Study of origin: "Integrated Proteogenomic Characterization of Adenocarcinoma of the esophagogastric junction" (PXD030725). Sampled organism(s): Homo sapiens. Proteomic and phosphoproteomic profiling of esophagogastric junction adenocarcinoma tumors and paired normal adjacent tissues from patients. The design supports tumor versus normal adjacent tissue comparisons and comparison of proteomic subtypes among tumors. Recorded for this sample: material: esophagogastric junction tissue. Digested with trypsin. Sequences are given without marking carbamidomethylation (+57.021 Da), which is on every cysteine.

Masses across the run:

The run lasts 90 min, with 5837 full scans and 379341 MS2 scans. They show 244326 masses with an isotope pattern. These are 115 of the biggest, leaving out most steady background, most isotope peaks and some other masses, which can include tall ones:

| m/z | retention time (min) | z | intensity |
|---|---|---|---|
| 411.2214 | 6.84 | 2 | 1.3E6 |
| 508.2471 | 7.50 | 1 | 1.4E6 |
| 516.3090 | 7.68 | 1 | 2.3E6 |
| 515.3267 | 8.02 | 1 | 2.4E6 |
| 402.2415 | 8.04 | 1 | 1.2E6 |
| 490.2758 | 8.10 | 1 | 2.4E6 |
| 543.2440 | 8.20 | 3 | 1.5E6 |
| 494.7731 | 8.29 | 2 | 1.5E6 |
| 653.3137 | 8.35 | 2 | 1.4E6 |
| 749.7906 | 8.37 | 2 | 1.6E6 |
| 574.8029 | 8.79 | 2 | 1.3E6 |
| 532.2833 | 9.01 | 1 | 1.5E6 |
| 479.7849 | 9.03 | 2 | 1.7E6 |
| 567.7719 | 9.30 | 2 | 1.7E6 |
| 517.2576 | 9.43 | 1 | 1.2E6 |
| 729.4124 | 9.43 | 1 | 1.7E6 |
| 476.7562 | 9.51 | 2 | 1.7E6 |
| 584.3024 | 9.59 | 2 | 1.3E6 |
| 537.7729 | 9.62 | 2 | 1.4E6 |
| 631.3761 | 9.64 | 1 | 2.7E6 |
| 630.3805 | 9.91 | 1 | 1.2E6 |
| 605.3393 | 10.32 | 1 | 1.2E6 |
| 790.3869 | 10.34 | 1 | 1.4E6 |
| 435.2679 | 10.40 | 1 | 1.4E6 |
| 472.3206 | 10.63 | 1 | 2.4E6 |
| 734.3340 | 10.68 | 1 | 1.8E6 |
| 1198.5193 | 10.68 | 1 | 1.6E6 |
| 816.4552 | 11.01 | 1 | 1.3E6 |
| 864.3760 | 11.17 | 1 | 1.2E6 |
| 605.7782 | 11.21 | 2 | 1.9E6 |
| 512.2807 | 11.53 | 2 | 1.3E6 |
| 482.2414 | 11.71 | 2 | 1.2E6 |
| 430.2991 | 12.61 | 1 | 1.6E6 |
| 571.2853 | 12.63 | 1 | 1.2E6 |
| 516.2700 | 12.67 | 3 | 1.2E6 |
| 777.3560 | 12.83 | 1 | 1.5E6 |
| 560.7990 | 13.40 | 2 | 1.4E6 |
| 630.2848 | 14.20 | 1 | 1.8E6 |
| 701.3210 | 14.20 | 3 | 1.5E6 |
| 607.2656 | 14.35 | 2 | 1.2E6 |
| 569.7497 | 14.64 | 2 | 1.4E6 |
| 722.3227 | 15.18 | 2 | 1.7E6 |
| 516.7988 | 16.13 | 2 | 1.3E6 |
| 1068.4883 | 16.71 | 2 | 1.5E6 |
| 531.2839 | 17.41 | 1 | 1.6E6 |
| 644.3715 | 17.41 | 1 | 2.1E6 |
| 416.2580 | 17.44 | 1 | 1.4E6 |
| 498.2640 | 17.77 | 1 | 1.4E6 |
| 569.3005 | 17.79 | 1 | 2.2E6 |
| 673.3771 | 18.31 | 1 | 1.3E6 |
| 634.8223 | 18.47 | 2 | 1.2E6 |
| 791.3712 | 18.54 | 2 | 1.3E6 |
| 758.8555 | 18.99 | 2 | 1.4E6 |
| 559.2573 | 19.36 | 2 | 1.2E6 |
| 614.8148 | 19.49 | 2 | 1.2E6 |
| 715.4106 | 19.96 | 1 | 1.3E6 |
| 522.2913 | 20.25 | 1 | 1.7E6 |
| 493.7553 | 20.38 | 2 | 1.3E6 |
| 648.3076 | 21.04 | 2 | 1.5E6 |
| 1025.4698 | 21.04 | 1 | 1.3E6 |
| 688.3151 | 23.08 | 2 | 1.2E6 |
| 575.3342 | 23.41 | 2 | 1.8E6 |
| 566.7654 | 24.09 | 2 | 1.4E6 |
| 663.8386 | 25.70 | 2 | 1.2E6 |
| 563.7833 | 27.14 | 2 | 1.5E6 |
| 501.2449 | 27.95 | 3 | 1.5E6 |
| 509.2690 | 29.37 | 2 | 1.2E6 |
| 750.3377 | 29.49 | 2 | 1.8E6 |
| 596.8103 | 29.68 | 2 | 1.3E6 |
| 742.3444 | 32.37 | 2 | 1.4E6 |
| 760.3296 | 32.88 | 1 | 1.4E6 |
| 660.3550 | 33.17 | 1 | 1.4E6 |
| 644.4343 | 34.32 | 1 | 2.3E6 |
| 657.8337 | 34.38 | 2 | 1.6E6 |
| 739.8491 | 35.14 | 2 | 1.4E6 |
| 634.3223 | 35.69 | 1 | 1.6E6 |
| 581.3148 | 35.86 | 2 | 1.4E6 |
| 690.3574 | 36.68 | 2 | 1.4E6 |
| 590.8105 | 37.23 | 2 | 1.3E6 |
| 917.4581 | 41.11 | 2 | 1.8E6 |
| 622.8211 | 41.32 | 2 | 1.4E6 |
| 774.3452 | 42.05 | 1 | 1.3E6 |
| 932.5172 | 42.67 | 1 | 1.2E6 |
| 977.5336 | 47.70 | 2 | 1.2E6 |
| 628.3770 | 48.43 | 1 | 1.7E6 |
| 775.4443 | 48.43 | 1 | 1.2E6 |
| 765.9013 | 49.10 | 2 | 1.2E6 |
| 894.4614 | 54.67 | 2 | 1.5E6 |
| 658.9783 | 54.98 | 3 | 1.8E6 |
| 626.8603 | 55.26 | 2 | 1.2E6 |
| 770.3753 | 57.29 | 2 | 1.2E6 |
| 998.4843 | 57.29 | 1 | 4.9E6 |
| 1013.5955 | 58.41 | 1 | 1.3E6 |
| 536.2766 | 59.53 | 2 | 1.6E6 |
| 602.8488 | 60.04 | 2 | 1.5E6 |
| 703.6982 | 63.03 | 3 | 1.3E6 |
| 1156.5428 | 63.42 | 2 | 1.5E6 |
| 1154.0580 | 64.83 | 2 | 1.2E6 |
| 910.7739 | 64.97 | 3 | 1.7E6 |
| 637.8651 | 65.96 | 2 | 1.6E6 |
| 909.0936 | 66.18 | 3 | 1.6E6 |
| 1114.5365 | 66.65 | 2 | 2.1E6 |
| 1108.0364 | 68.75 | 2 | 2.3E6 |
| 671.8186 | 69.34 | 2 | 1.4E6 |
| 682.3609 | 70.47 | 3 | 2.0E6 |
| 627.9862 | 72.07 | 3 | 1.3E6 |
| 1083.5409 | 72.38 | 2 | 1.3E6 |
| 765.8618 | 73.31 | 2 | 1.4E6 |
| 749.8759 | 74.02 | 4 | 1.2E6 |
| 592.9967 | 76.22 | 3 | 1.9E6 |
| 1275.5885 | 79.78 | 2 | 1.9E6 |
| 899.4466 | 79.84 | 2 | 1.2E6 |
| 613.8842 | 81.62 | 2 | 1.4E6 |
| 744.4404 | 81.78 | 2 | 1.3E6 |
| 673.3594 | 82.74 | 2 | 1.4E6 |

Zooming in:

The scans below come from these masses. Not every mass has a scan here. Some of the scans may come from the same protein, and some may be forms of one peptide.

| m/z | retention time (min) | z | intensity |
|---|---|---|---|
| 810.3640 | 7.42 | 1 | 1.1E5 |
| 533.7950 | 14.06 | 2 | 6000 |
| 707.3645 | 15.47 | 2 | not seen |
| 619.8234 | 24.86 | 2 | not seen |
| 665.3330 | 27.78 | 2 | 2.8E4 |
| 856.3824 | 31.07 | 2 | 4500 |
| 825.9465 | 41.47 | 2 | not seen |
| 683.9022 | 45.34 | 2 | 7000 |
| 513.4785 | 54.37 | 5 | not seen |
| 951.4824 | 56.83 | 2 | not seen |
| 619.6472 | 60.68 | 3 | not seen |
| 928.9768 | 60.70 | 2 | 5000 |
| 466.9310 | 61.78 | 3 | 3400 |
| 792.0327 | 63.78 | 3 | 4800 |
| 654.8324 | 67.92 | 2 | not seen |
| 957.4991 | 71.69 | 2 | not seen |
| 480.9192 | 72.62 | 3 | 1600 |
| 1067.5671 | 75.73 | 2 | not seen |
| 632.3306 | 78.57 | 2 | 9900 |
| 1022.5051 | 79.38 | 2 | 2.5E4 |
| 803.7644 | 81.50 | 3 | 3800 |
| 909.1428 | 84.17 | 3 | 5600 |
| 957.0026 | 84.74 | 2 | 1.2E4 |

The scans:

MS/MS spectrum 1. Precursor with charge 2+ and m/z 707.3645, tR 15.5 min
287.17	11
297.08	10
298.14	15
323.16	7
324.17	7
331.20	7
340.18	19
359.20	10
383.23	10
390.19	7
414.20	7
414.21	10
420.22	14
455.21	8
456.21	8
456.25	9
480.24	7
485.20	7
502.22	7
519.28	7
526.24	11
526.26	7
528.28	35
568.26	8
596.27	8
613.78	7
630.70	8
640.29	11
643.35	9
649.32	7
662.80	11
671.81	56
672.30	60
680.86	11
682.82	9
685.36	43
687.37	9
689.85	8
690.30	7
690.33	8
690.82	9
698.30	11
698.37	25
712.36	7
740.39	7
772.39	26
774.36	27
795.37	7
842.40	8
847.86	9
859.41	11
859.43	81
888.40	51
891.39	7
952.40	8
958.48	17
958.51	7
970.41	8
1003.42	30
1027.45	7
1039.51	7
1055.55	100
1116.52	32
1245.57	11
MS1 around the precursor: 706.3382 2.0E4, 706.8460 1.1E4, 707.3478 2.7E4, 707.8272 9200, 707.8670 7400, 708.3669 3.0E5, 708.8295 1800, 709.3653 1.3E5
Match: VGTTPVSSPSQTPR
P(correct): 90%
From: Neurobeachin-like protein 2 (NBEAL2, Q6ZNJ1)
Identified fragments: 331.20 a4+, 359.20 b4+, 414.20 internal-PSQT, 456.25 b5+, 519.28 y10-H2O++, 528.28 y10++, 649.32 y13-NH3++, 685.36 y6+, 698.37 precursor-H2O++, 772.39 y7+, 842.40 y8-NH3+, 859.43 y8+, 958.51 y9+, 1055.55 y10+

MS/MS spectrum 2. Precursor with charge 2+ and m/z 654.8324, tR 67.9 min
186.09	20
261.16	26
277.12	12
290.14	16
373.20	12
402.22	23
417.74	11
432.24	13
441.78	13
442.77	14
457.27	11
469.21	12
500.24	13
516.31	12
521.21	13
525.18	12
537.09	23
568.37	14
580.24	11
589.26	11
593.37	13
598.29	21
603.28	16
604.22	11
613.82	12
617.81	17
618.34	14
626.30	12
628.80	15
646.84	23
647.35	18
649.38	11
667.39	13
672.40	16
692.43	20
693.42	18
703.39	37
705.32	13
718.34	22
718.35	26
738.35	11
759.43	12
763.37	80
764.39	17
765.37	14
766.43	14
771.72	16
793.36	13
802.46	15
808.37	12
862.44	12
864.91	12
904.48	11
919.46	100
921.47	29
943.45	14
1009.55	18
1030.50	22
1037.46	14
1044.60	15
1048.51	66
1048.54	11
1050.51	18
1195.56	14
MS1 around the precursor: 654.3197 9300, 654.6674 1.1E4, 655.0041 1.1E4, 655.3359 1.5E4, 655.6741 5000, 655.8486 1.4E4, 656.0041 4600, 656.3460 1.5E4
Match: LFEGVCSLLDR
P(correct): 99%
From: Neurobeachin-like protein 2 (NBEAL2, Q6ZNJ1)
Identified fragments: 261.16 b2+, 290.14 y2+, 516.31 y4+, 598.29 y10++, 763.37 y6+, 793.36 b7+, 862.44 y7+, 919.46 y8+, 1030.50 y9-H2O+, 1048.51 y9+, 1195.56 y10+

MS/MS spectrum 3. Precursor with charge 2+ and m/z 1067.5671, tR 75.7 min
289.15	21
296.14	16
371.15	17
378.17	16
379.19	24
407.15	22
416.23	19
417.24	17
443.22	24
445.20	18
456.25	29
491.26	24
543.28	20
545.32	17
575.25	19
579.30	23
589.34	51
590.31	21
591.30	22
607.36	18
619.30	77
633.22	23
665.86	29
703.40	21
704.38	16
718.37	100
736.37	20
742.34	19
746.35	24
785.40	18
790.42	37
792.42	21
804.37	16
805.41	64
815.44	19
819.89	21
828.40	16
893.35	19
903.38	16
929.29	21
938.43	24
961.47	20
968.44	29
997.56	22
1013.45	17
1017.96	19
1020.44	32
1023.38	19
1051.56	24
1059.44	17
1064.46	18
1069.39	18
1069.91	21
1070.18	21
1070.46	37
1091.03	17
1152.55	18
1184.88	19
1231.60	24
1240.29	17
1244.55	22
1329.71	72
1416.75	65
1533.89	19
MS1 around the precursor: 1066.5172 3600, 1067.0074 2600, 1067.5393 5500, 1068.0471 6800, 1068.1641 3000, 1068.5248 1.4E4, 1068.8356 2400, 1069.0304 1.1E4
Match: VLQDYVSPTLDLSNPAVFR
P(correct): 99%
From: Neurobeachin-like protein 2 (NBEAL2, Q6ZNJ1)
Identified fragments: 407.15 internal-QDY, 456.25 b4+, 589.34 y5+, 619.30 b5+, 703.40 y6+, 718.37 b6+, 790.42 y7+, 805.41 b7+, 961.47 y17++, 1231.60 b11+, 1329.71 y12+, 1416.75 y13+

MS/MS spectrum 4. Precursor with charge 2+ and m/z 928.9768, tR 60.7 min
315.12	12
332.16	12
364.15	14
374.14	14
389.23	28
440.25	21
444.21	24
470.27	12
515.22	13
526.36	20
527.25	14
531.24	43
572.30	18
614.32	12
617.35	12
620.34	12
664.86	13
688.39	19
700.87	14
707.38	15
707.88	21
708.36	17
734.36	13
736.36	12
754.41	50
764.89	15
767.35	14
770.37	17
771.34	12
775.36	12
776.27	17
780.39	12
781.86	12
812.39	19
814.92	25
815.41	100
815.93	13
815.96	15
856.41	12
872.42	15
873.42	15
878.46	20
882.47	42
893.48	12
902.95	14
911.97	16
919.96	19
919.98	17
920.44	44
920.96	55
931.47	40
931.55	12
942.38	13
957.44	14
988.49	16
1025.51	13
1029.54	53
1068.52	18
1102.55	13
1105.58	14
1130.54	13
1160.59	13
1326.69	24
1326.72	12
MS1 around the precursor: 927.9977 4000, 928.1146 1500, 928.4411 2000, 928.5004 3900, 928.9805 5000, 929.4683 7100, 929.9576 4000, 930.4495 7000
Match: LDTNSPSIFQHLDELK
P(correct): 99%
From: Neurobeachin-like protein 2 (NBEAL2, Q6ZNJ1)
Identified fragments: 389.23 y3+, 444.21 b4+, 531.24 b5+, 617.35 y5+, 707.38 y12++, 707.88 y12++ isotope, 754.41 y6+, 814.92 y14++, 872.42 y15++, 882.47 y7+, 919.96 precursor-H2O++, 920.44 precursor-NH3++, 1029.54 y8+, 1326.72 y11+

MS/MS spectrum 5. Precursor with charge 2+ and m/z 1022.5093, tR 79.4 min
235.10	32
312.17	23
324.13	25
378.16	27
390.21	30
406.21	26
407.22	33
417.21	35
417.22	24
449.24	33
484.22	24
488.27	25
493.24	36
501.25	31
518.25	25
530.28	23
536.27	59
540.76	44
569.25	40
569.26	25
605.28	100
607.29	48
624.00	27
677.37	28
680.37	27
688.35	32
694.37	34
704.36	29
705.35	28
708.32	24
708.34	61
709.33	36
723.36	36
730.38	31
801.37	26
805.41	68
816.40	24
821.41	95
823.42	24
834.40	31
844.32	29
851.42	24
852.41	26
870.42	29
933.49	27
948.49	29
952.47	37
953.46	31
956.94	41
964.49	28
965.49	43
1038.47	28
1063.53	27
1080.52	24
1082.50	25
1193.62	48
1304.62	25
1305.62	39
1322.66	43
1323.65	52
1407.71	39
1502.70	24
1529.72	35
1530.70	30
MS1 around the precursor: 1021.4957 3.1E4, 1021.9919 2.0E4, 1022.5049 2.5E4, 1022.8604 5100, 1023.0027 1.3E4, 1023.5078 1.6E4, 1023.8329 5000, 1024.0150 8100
Match: SFSLTSVELQMLTNSCVK
P(correct): 99%
From: Breakpoint cluster region protein (BCR, P11274)
Identified fragments: 406.21 y3+, 417.21 b4-H2O+, 449.24 internal-FSLT, 493.24 y4+, 518.25 b5-H2O+, 536.27 b5+, 540.76 y9++, 605.28 b6-H2O+, 607.29 y5+, 704.36 b7-H2O+, 708.34 y6+, 805.41 y14++, 821.41 y7+, 823.42 a8+, 851.42 b8+, 952.47 y8+, 964.49 b9+, 1080.52 y9+, 1193.62 y10+, 1304.62 y11-H2O+, 1305.62 y11-NH3+, 1322.66 y11+, 1323.65 y11+ isotope

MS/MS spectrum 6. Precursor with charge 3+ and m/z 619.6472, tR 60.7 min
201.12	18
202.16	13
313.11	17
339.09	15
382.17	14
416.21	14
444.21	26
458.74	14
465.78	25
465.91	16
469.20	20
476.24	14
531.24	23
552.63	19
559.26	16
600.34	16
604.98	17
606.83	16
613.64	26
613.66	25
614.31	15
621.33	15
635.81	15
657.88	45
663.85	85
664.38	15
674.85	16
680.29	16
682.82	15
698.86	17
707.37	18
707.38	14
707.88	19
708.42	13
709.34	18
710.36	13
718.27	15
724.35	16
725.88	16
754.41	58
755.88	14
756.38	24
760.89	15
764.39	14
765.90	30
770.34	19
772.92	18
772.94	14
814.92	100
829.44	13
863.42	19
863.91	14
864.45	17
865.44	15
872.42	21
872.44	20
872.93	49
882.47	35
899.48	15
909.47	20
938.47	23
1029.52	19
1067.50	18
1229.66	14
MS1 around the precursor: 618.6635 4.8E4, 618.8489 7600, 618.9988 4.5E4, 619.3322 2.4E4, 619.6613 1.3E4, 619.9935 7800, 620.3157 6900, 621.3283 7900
The same neutral mass as scan 4, at another charge and at about the same time. The peaks in common include scan 4's b4+, b5+, y6+, y7+, y8+, y12++, y14++ and y15++.
Match: LDTNSPSIFQHLDELK
P(correct): 99%
From: Neurobeachin-like protein 2 (NBEAL2, Q6ZNJ1)
Identified fragments: 201.12 a2+, 444.21 b4+, 531.24 b5+, 606.83 y10-NH3++, 613.64 precursor-H2O+++, 663.85 y11++, 698.86 y12-NH3++, 707.37 y12++, 710.36 internal-PSIFQH, 754.41 y6+, 755.88 y13-NH3++, 756.38 y13-NH3++ isotope, 764.39 y13++, 814.92 y14++, 863.42 y15-H2O++, 863.91 y15-NH3++, 864.45 y7-H2O+, 865.44 y7-NH3+, 872.44 y15++, 882.47 y7+, 1029.52 y8+, 1229.66 y10+

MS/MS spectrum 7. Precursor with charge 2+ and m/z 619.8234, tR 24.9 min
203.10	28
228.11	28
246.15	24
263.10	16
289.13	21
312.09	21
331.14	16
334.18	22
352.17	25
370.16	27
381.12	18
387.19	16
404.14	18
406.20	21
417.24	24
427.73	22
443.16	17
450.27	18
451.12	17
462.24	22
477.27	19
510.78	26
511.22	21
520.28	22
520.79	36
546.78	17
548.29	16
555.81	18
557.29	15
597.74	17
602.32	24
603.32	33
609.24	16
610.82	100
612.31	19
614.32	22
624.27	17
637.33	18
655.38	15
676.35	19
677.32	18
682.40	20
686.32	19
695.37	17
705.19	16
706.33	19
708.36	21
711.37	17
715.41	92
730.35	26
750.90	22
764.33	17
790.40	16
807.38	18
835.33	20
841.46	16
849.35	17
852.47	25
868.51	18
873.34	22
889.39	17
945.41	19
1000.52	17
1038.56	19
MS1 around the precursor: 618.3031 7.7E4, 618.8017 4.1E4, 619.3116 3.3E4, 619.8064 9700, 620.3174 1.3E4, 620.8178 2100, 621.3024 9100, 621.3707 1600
Match: EASVHIQLEGR
P(correct): 40%
From: Integrin alpha-4 (ITGA4, P13612), if the peptide is right
Identified fragments: 387.19 b4+, 510.78 y9-H2O++, 602.32 y5+, 610.82 precursor-H2O++, 637.33 b6+, 715.41 y6+, 852.47 y7+, 1038.56 y9+

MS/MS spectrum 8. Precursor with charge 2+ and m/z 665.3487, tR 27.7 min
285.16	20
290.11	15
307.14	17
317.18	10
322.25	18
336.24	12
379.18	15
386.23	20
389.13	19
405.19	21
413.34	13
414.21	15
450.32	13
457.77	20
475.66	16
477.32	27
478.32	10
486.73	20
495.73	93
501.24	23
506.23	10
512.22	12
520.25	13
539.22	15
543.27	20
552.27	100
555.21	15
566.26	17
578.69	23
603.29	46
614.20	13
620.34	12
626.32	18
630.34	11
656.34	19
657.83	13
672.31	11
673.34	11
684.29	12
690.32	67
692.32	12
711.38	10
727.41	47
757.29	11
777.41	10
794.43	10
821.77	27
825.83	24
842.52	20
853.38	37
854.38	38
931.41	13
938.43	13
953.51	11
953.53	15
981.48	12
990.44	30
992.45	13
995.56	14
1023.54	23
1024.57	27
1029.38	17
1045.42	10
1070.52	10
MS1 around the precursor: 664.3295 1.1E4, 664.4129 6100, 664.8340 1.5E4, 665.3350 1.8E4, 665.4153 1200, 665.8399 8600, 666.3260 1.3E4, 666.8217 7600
Match: LLLHYSPQACK
P(correct): 99%
From: Neurobeachin-like protein 2 (NBEAL2, Q6ZNJ1)
Identified fragments: 322.25 b3-H2O+, 414.21 internal-LHY, 477.32 b4+, 486.73 y8-H2O++, 495.73 y8++, 501.24 internal-LHYS, 543.27 y9-H2O++, 552.27 y9++, 603.29 y5+, 656.34 precursor-H2O++, 672.31 y6-H2O+, 690.32 y6+, 727.41 b6+, 853.38 y7+, 854.38 y7+ isotope, 990.44 y8+

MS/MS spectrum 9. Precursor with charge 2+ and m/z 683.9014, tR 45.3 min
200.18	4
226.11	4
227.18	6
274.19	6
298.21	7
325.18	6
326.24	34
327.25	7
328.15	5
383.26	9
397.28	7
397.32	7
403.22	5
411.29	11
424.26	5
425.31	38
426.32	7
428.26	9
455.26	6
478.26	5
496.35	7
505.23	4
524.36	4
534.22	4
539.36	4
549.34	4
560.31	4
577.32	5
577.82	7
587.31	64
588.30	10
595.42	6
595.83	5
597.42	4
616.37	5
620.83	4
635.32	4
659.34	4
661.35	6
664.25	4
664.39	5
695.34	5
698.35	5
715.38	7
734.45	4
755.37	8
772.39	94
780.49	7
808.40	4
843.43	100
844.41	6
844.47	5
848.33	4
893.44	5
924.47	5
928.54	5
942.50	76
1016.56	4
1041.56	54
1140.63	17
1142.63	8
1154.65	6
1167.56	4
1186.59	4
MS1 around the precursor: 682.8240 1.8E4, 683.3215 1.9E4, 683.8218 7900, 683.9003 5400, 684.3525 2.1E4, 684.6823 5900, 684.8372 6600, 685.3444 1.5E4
Match: LIVVVAGQPSEVR
P(correct): 99%
From: Neurobeachin-like protein 2 (NBEAL2, Q6ZNJ1)
Identified fragments: 227.18 b2+, 274.19 y2+, 298.21 internal-VVV, 326.24 b3+, 403.22 y3+, 425.31 b4+, 587.31 y5+, 595.42 b6+, 698.35 y6-NH3+, 715.38 y6+, 755.37 y7-NH3+, 772.39 y7+, 780.49 b8+, 843.43 y8+, 924.47 y9-H2O+, 942.50 y9+, 1041.56 y10+, 1140.63 y11+

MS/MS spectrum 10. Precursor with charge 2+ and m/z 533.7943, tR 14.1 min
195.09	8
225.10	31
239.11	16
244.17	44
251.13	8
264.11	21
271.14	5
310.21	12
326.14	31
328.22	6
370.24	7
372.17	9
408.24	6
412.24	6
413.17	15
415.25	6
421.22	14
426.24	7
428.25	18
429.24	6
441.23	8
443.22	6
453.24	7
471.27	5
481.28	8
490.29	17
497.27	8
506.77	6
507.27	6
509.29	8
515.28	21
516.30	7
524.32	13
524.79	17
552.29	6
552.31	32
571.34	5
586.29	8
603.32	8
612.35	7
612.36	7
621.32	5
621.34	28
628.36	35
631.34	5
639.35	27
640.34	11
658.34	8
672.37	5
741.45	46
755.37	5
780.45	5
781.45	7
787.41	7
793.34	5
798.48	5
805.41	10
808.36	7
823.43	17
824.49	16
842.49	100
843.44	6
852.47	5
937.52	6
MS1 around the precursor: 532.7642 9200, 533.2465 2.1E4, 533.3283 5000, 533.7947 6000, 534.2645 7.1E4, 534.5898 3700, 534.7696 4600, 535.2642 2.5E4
Match: SHTLLSPSPK
P(correct): 99%
From: Potassium voltage-gated channel subfamily KQT member 1 (KCNQ1, P51787)
Identified fragments: 225.10 b2+, 239.11 internal-HT, 244.17 y2+, 326.14 b3+, 421.22 b4-H2O+, 428.25 y4+, 481.28 y9-H2O++, 490.29 y9++, 497.27 y5-H2O+, 515.28 y5+, 524.32 a5+, 524.79 precursor-H2O++, 552.31 b5+, 621.34 b6-H2O+, 628.36 y6+, 639.35 b6+, 741.45 y7+, 805.41 b8-H2O+, 823.43 b8+, 824.49 y8-H2O+, 842.49 y8+

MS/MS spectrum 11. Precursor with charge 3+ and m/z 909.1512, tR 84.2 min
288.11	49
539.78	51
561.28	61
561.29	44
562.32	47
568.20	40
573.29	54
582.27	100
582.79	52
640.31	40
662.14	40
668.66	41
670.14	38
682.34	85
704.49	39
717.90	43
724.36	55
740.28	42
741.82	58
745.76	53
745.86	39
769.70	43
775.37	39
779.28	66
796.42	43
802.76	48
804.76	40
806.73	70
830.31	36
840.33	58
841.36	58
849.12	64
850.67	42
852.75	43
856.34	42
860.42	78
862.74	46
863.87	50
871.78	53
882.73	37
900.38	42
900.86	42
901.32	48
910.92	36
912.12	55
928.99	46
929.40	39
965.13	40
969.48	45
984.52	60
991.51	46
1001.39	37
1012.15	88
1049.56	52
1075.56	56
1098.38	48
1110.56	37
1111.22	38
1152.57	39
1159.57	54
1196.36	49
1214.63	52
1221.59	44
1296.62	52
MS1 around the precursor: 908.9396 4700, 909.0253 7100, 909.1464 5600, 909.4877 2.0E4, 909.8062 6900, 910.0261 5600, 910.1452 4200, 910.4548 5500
Match: LALITDMLHQLLSLHGGSTPGSGGPPR
P(correct): 60%
From: Potassium voltage-gated channel subfamily KQT member 1 (KCNQ1, P51787), if the peptide is right
Identified fragments: 582.27 y13++, 682.34 y15++, 724.36 y8+, 969.48 y11+, 984.52 y20++, 1214.63 y24++

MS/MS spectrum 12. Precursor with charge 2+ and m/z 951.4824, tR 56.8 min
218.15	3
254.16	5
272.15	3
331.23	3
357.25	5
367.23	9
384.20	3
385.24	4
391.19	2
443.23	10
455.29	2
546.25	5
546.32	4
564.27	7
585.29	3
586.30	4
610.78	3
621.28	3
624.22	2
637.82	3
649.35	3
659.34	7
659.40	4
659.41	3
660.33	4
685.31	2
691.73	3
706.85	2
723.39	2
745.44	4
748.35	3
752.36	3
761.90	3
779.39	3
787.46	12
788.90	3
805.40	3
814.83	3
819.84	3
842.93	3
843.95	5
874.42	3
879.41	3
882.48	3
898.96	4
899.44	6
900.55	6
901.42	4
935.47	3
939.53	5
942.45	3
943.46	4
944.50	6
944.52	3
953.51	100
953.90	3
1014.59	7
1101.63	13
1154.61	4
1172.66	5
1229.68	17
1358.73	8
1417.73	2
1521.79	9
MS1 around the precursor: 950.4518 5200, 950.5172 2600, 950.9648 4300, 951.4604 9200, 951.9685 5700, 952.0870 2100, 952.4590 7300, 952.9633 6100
Match: DVIEQYSQGHLNLMVR
P(correct): 90%
From: Potassium voltage-gated channel subfamily KQT member 1 (KCNQ1, P51787)
Identified fragments: 585.29 b5+, 659.34 y11++, 745.44 y6+, 748.35 b6+, 1154.61 y10+

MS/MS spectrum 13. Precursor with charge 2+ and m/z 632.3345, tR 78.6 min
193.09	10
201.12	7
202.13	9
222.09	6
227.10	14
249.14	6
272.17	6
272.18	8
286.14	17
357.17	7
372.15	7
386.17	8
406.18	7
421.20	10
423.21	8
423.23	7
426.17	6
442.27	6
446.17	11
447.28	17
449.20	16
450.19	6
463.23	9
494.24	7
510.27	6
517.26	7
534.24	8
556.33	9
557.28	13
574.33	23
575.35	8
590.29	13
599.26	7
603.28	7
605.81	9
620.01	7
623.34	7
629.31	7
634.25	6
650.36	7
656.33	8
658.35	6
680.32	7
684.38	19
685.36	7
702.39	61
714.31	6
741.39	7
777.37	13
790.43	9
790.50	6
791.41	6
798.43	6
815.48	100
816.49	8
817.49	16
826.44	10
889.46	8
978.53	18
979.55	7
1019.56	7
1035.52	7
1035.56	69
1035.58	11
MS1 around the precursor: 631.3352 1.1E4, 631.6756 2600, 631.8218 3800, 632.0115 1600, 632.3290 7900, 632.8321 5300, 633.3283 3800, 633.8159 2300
Match: DLGYLQQWLK
P(correct): 99%
From: Neurobeachin-like protein 2 (NBEAL2, Q6ZNJ1)
Identified fragments: 201.12 a2+, 286.14 b3+, 421.20 a4+, 449.20 b4+, 574.33 y4+, 623.34 precursor-H2O++, 685.36 y5-NH3+, 702.39 y5+, 815.48 y6+, 978.53 y7+, 1035.56 y8+

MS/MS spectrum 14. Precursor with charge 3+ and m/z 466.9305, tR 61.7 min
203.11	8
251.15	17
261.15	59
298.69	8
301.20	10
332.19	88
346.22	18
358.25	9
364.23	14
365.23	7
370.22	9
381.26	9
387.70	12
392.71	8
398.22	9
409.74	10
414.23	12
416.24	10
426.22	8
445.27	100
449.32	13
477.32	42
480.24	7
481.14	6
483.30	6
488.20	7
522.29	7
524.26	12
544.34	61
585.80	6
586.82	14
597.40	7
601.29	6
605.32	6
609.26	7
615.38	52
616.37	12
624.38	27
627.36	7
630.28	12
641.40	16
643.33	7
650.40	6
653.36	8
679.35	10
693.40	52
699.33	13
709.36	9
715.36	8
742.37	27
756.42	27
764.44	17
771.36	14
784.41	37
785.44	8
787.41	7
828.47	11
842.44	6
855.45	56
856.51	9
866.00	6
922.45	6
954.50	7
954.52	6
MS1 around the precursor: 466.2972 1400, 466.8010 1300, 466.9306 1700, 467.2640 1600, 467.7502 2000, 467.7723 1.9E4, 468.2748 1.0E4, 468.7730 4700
Match: LIHLFCAVLAGGK
P(correct): 99%
From: Neurobeachin-like protein 2 (NBEAL2, Q6ZNJ1)
Identified fragments: 251.15 internal-IH, 261.15 y3+, 332.19 y4+, 346.22 b3-H2O+, 364.23 b3+, 392.71 b6++, 398.22 internal-HLF, 445.27 y5+, 449.32 a4+, 477.32 b4+, 544.34 y6+, 586.82 y11++, 615.38 y7+, 624.38 b5+, 756.42 a6+, 784.41 b6+, 855.45 b7+, 954.52 b8+

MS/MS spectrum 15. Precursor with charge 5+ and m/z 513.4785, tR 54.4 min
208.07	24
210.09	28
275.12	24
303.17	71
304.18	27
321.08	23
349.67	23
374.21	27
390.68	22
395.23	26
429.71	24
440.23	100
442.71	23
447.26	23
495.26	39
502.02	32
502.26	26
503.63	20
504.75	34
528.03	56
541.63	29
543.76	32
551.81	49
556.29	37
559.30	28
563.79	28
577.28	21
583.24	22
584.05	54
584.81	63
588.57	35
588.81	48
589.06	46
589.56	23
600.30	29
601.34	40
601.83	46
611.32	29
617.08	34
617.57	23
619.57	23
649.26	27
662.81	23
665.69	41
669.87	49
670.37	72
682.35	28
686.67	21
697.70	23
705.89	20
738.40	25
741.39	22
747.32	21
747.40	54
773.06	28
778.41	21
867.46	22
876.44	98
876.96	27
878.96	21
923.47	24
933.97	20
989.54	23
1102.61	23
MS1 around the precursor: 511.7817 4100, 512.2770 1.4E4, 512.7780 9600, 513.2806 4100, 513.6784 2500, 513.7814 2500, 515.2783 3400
Match: VIELNKDENVAHVLLEGLHHQR
P(correct): 99%
From: Integrin alpha-4 (ITGA4, P13612)
Identified fragments: 303.17 y2+, 429.71 y7-H2O++, 440.23 y3+, 541.63 y14+++, 551.81 y9++, 601.34 y10++, 665.69 y17+++, 669.87 y11++, 670.37 y11++ isotope, 741.39 y19+++, 747.40 y6+, 867.46 y15-H2O++, 876.44 y7+, 923.47 b8-H2O+, 933.97 y16++, 989.54 y8+, 1102.61 y9+

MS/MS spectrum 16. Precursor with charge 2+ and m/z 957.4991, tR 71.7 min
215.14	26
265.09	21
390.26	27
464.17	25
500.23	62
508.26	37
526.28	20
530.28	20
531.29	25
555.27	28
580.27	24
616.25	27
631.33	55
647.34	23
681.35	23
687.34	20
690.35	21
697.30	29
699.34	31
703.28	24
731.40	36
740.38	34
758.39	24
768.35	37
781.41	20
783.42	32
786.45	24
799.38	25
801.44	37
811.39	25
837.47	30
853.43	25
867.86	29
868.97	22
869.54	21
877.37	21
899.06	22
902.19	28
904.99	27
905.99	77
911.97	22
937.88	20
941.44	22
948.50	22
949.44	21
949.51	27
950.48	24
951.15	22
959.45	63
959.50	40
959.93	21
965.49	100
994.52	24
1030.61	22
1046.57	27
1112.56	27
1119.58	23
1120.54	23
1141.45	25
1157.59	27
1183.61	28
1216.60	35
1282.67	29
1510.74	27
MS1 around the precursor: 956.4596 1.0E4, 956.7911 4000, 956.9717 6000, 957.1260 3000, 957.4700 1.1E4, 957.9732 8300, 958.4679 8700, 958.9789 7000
Match: no confident match

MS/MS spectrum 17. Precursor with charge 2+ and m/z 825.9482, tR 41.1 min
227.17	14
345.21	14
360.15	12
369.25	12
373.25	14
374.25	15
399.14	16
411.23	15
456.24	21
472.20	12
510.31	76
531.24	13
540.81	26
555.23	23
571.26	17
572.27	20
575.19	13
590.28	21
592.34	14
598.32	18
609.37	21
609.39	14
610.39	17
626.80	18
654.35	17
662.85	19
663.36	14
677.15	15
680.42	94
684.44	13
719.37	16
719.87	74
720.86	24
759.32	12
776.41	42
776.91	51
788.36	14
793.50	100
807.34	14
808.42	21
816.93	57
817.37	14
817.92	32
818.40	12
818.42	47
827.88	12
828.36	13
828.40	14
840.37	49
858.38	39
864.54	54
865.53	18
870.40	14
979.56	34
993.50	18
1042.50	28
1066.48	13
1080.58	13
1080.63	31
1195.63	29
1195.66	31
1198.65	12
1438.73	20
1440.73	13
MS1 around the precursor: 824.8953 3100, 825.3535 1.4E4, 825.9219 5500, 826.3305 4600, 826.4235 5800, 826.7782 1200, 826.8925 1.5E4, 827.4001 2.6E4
Match: VLDQDTDAIAVHVVR
P(correct): 99%
From: Neurobeachin-like protein 2 (NBEAL2, Q6ZNJ1)
Identified fragments: 373.25 y3+, 456.24 b4+, 472.20 internal-LDQD, 510.31 y4+, 540.81 y10++, 571.26 b5+, 598.32 y11++, 609.39 y5+, 680.42 y6+, 719.87 y13++, 776.41 y14++, 776.91 y14++ isotope, 793.50 y7+, 816.93 precursor-H2O++, 840.37 b8-H2O+, 858.38 b8+, 864.54 y8+, 979.56 y9+, 1042.50 b10+, 1080.63 y10+, 1195.63 y11+, 1438.73 y13+

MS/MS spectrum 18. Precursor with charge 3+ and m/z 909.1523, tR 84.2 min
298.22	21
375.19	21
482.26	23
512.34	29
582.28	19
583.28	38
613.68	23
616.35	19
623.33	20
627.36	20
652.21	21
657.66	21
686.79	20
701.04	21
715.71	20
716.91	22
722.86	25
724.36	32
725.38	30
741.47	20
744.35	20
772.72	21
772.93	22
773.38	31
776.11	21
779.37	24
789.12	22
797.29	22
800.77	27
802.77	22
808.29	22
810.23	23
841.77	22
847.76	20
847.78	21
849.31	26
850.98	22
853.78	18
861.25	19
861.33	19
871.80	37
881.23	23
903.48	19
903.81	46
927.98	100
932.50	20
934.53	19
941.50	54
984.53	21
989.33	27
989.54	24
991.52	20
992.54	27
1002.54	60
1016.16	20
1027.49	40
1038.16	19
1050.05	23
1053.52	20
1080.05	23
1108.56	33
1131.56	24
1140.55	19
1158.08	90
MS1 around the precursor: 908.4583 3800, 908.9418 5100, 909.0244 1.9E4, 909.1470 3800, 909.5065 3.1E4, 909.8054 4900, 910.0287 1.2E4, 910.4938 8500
Match: LALITDMLHQLLSLHGGSTPGSGGPPR
P(correct): 90%
From: Potassium voltage-gated channel subfamily KQT member 1 (KCNQ1, P51787)
Identified fragments: 298.22 b3+, 512.34 b5+, 582.28 y13++, 616.35 b11-H2O++, 627.36 b6+, 716.91 b13-NH3++, 724.36 y8+, 772.93 b14-H2O++, 847.78 y25+++, 903.48 precursor-NH3+++, 903.81 precursor-NH3+++ isotope, 927.98 y19++, 984.53 y20++, 992.54 b19-H2O++, 1050.05 y21++, 1158.08 y23++

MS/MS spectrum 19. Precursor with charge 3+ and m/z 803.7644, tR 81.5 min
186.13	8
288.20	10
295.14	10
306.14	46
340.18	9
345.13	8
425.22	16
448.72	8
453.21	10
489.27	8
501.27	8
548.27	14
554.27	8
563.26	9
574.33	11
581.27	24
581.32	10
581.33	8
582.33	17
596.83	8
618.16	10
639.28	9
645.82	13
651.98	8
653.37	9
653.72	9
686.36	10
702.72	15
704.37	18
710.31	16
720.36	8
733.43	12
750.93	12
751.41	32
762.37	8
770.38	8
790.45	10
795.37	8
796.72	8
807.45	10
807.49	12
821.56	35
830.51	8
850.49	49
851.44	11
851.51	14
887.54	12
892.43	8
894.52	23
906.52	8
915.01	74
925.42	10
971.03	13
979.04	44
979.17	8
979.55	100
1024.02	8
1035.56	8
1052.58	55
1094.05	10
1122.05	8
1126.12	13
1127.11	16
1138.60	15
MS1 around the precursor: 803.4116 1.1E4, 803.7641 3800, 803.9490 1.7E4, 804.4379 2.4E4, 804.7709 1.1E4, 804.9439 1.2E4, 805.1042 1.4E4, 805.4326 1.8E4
Match: SAFFQESLQNADHLPPILLLR
P(correct): 90%
From: Neurobeachin-like protein 2 (NBEAL2, Q6ZNJ1)
Identified fragments: 288.20 y2+, 306.14 b3+, 425.22 a4+, 453.21 b4+, 563.26 b5-H2O+, 581.27 b5+, 710.31 b6+, 821.56 y7+, 850.49 y15++, 915.01 y16++, 979.04 y17++, 979.55 y17++ isotope, 1052.58 y18++, 1126.12 y19++

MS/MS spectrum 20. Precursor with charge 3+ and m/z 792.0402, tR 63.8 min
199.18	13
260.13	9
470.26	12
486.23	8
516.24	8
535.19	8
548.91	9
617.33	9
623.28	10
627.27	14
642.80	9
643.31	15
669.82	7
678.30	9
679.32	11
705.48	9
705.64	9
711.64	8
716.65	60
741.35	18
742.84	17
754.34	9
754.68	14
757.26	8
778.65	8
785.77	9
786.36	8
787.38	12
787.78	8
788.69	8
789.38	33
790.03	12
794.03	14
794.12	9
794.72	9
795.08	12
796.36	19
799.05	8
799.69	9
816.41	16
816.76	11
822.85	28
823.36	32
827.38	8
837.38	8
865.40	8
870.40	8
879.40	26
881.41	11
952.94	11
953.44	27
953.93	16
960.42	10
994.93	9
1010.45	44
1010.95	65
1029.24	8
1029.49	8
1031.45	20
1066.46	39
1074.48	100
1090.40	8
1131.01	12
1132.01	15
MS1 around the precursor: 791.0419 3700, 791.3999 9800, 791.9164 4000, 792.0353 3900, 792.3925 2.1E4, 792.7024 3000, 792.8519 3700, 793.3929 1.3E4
Match: LLQDFLCAEGHGNQELWSEK
P(correct): 90%
From: Neurobeachin-like protein 2 (NBEAL2, Q6ZNJ1)
Identified fragments: 199.18 a2+, 470.26 b4+, 617.33 b5+, 642.80 b11++, 716.65 y18+++, 742.84 y13++, 786.36 precursor-NH3+++, 822.85 y14++, 870.40 y15-H2O++, 879.40 y15++, 952.94 y16++, 1010.45 y17++, 1010.95 y17++ isotope, 1074.48 y18++, 1131.01 y19++

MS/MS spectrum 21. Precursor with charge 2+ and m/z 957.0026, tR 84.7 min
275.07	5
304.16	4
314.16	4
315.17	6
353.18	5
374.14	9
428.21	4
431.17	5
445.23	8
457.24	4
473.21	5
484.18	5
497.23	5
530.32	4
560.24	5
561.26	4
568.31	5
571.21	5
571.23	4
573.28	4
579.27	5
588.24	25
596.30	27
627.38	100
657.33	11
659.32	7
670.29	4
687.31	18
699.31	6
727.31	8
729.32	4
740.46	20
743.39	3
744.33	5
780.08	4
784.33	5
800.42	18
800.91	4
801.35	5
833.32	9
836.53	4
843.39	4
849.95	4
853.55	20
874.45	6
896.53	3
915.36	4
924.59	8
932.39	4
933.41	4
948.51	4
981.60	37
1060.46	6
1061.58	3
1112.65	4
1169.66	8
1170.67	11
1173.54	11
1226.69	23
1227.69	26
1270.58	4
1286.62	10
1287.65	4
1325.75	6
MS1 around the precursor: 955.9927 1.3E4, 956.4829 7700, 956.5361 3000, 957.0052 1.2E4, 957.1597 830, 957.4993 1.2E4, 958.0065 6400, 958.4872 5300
Match: DVVNCVGGMGALLPLLER
P(correct): 99%
From: Neurobeachin-like protein 2 (NBEAL2, Q6ZNJ1)
Identified fragments: 304.16 y2+, 314.16 b3+, 374.14 internal-VNC, 428.21 b4+, 431.17 internal-NCVG, 530.32 y4+, 560.24 a5+, 571.21 b5-NH3+, 588.24 b5+, 627.38 y5+, 670.29 b6-NH3+, 687.31 b6+, 727.31 b7-NH3+, 740.46 y6+, 743.39 y14++, 744.33 b7+, 784.33 b8-NH3+, 800.42 y15++, 801.35 b8+, 836.53 y7-NH3+, 849.95 y16++, 853.55 y7+, 915.36 b9-NH3+, 924.59 y8+, 932.39 b9+, 981.60 y9+, 1060.46 b11+, 1112.65 y10+, 1169.66 y11+, 1170.67 y11+ isotope, 1173.54 b12+, 1226.69 y12+, 1227.69 y12+ isotope, 1286.62 b13+, 1325.75 y13+

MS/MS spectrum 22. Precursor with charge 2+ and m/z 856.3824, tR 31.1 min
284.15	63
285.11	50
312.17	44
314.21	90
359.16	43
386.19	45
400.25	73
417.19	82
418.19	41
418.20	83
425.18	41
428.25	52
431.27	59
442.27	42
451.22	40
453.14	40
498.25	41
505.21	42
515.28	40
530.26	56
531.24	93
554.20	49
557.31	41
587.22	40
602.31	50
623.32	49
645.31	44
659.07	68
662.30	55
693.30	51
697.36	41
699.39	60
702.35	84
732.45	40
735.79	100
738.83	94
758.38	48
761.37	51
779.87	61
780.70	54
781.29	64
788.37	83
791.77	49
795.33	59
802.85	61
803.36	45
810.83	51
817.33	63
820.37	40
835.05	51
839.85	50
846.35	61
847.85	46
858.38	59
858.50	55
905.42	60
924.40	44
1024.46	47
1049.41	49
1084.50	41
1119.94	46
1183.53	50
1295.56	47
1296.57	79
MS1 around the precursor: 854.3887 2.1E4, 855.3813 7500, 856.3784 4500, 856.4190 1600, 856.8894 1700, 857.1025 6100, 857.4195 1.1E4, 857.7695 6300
Match: ISQVSSGETEYNPTEA
P(correct): 70%
From: Neurobeachin-like protein 2 (NBEAL2, Q6ZNJ1), if the peptide is right
Identified fragments: 417.19 y4+, 428.25 b4+, 498.25 b5-NH3+, 515.28 b5+, 531.24 y5+, 602.31 b6+, 788.37 b8+, 924.40 y8+, 1295.56 b12+

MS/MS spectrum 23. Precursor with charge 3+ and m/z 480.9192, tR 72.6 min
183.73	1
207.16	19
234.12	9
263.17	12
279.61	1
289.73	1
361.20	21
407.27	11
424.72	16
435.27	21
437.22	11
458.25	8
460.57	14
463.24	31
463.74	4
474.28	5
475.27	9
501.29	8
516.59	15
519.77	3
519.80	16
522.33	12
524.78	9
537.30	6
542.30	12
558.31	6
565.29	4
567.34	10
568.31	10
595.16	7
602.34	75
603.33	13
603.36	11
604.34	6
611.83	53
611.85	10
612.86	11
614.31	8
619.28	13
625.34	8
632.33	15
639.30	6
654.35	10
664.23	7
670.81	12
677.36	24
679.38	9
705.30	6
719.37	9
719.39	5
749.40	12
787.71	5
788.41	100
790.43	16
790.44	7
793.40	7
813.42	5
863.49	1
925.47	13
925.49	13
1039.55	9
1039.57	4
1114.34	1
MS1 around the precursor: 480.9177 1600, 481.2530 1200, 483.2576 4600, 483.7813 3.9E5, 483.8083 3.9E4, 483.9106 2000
Match: SMALLHWGALWR
P(correct): 99%
From: Neurobeachin-like protein 2 (NBEAL2, Q6ZNJ1)
Identified fragments: 361.20 y2+, 463.24 y7++, 474.28 y3+, 602.34 y5+, 603.33 y10-NH3++, 611.85 y10++, 677.36 y11++, 788.41 y6+, 925.47 y7+

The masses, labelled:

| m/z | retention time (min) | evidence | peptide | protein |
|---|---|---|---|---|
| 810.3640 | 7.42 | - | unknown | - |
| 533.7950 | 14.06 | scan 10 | SHTLLSPSPK | KCNQ1 |
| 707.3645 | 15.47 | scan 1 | VGTTPVSSPSQTPR | NBEAL2 |
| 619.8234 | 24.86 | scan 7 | EASVHIQLEGR (only a guess) | ITGA4, if the peptide is right |
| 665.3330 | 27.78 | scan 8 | LLLHYSPQACK | NBEAL2 |
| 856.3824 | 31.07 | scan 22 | ISQVSSGETEYNPTEA (uncertain) | NBEAL2, if the peptide is right |
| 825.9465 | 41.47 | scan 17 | VLDQDTDAIAVHVVR | NBEAL2 |
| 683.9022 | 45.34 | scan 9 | LIVVVAGQPSEVR | NBEAL2 |
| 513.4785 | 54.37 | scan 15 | VIELNKDENVAHVLLEGLHHQR | ITGA4 |
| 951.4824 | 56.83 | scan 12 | DVIEQYSQGHLNLMVR | KCNQ1 |
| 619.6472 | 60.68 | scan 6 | LDTNSPSIFQHLDELK | NBEAL2 |
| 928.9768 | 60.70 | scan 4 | LDTNSPSIFQHLDELK | NBEAL2 |
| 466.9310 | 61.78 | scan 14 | LIHLFCAVLAGGK | NBEAL2 |
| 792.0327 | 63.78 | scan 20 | LLQDFLCAEGHGNQELWSEK | NBEAL2 |
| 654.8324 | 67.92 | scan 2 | LFEGVCSLLDR | NBEAL2 |
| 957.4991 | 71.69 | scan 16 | unknown | - |
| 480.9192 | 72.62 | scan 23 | SMALLHWGALWR | NBEAL2 |
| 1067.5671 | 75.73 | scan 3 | VLQDYVSPTLDLSNPAVFR | NBEAL2 |
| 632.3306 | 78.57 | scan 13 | DLGYLQQWLK | NBEAL2 |
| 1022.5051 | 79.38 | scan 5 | SFSLTSVELQMLTNSCVK | BCR |
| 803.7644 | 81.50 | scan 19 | SAFFQESLQNADHLPPILLLR | NBEAL2 |
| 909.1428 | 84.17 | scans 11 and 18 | LALITDMLHQLLSLHGGSTPGSGGPPR | KCNQ1 |
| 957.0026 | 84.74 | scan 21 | DVVNCVGGMGALLPLLER | NBEAL2 |

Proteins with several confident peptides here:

- Scans 1, 2, 3, 4, 6, 8, 9, 13, 14, 17, 19, 20, 21 and 23: 13 peptides of Neurobeachin-like protein 2 (NBEAL2, Q6ZNJ1). These scans cover residues 19-28, 181-214, 372-386, 845-855, 884-901, 1529-1559, 1797-1808, 2006-2019, 2102-2120, 2358-2373 and 2711-2723 of its 2754 residues. Scan 22 may belong here too.
- Scans 10, 12 and 18: 3 peptides of Potassium voltage-gated channel subfamily KQT member 1 (KCNQ1, P51787). These scans cover residues 402-411, 540-555 and 606-632 of its 676 residues. Scan 11 may belong here too.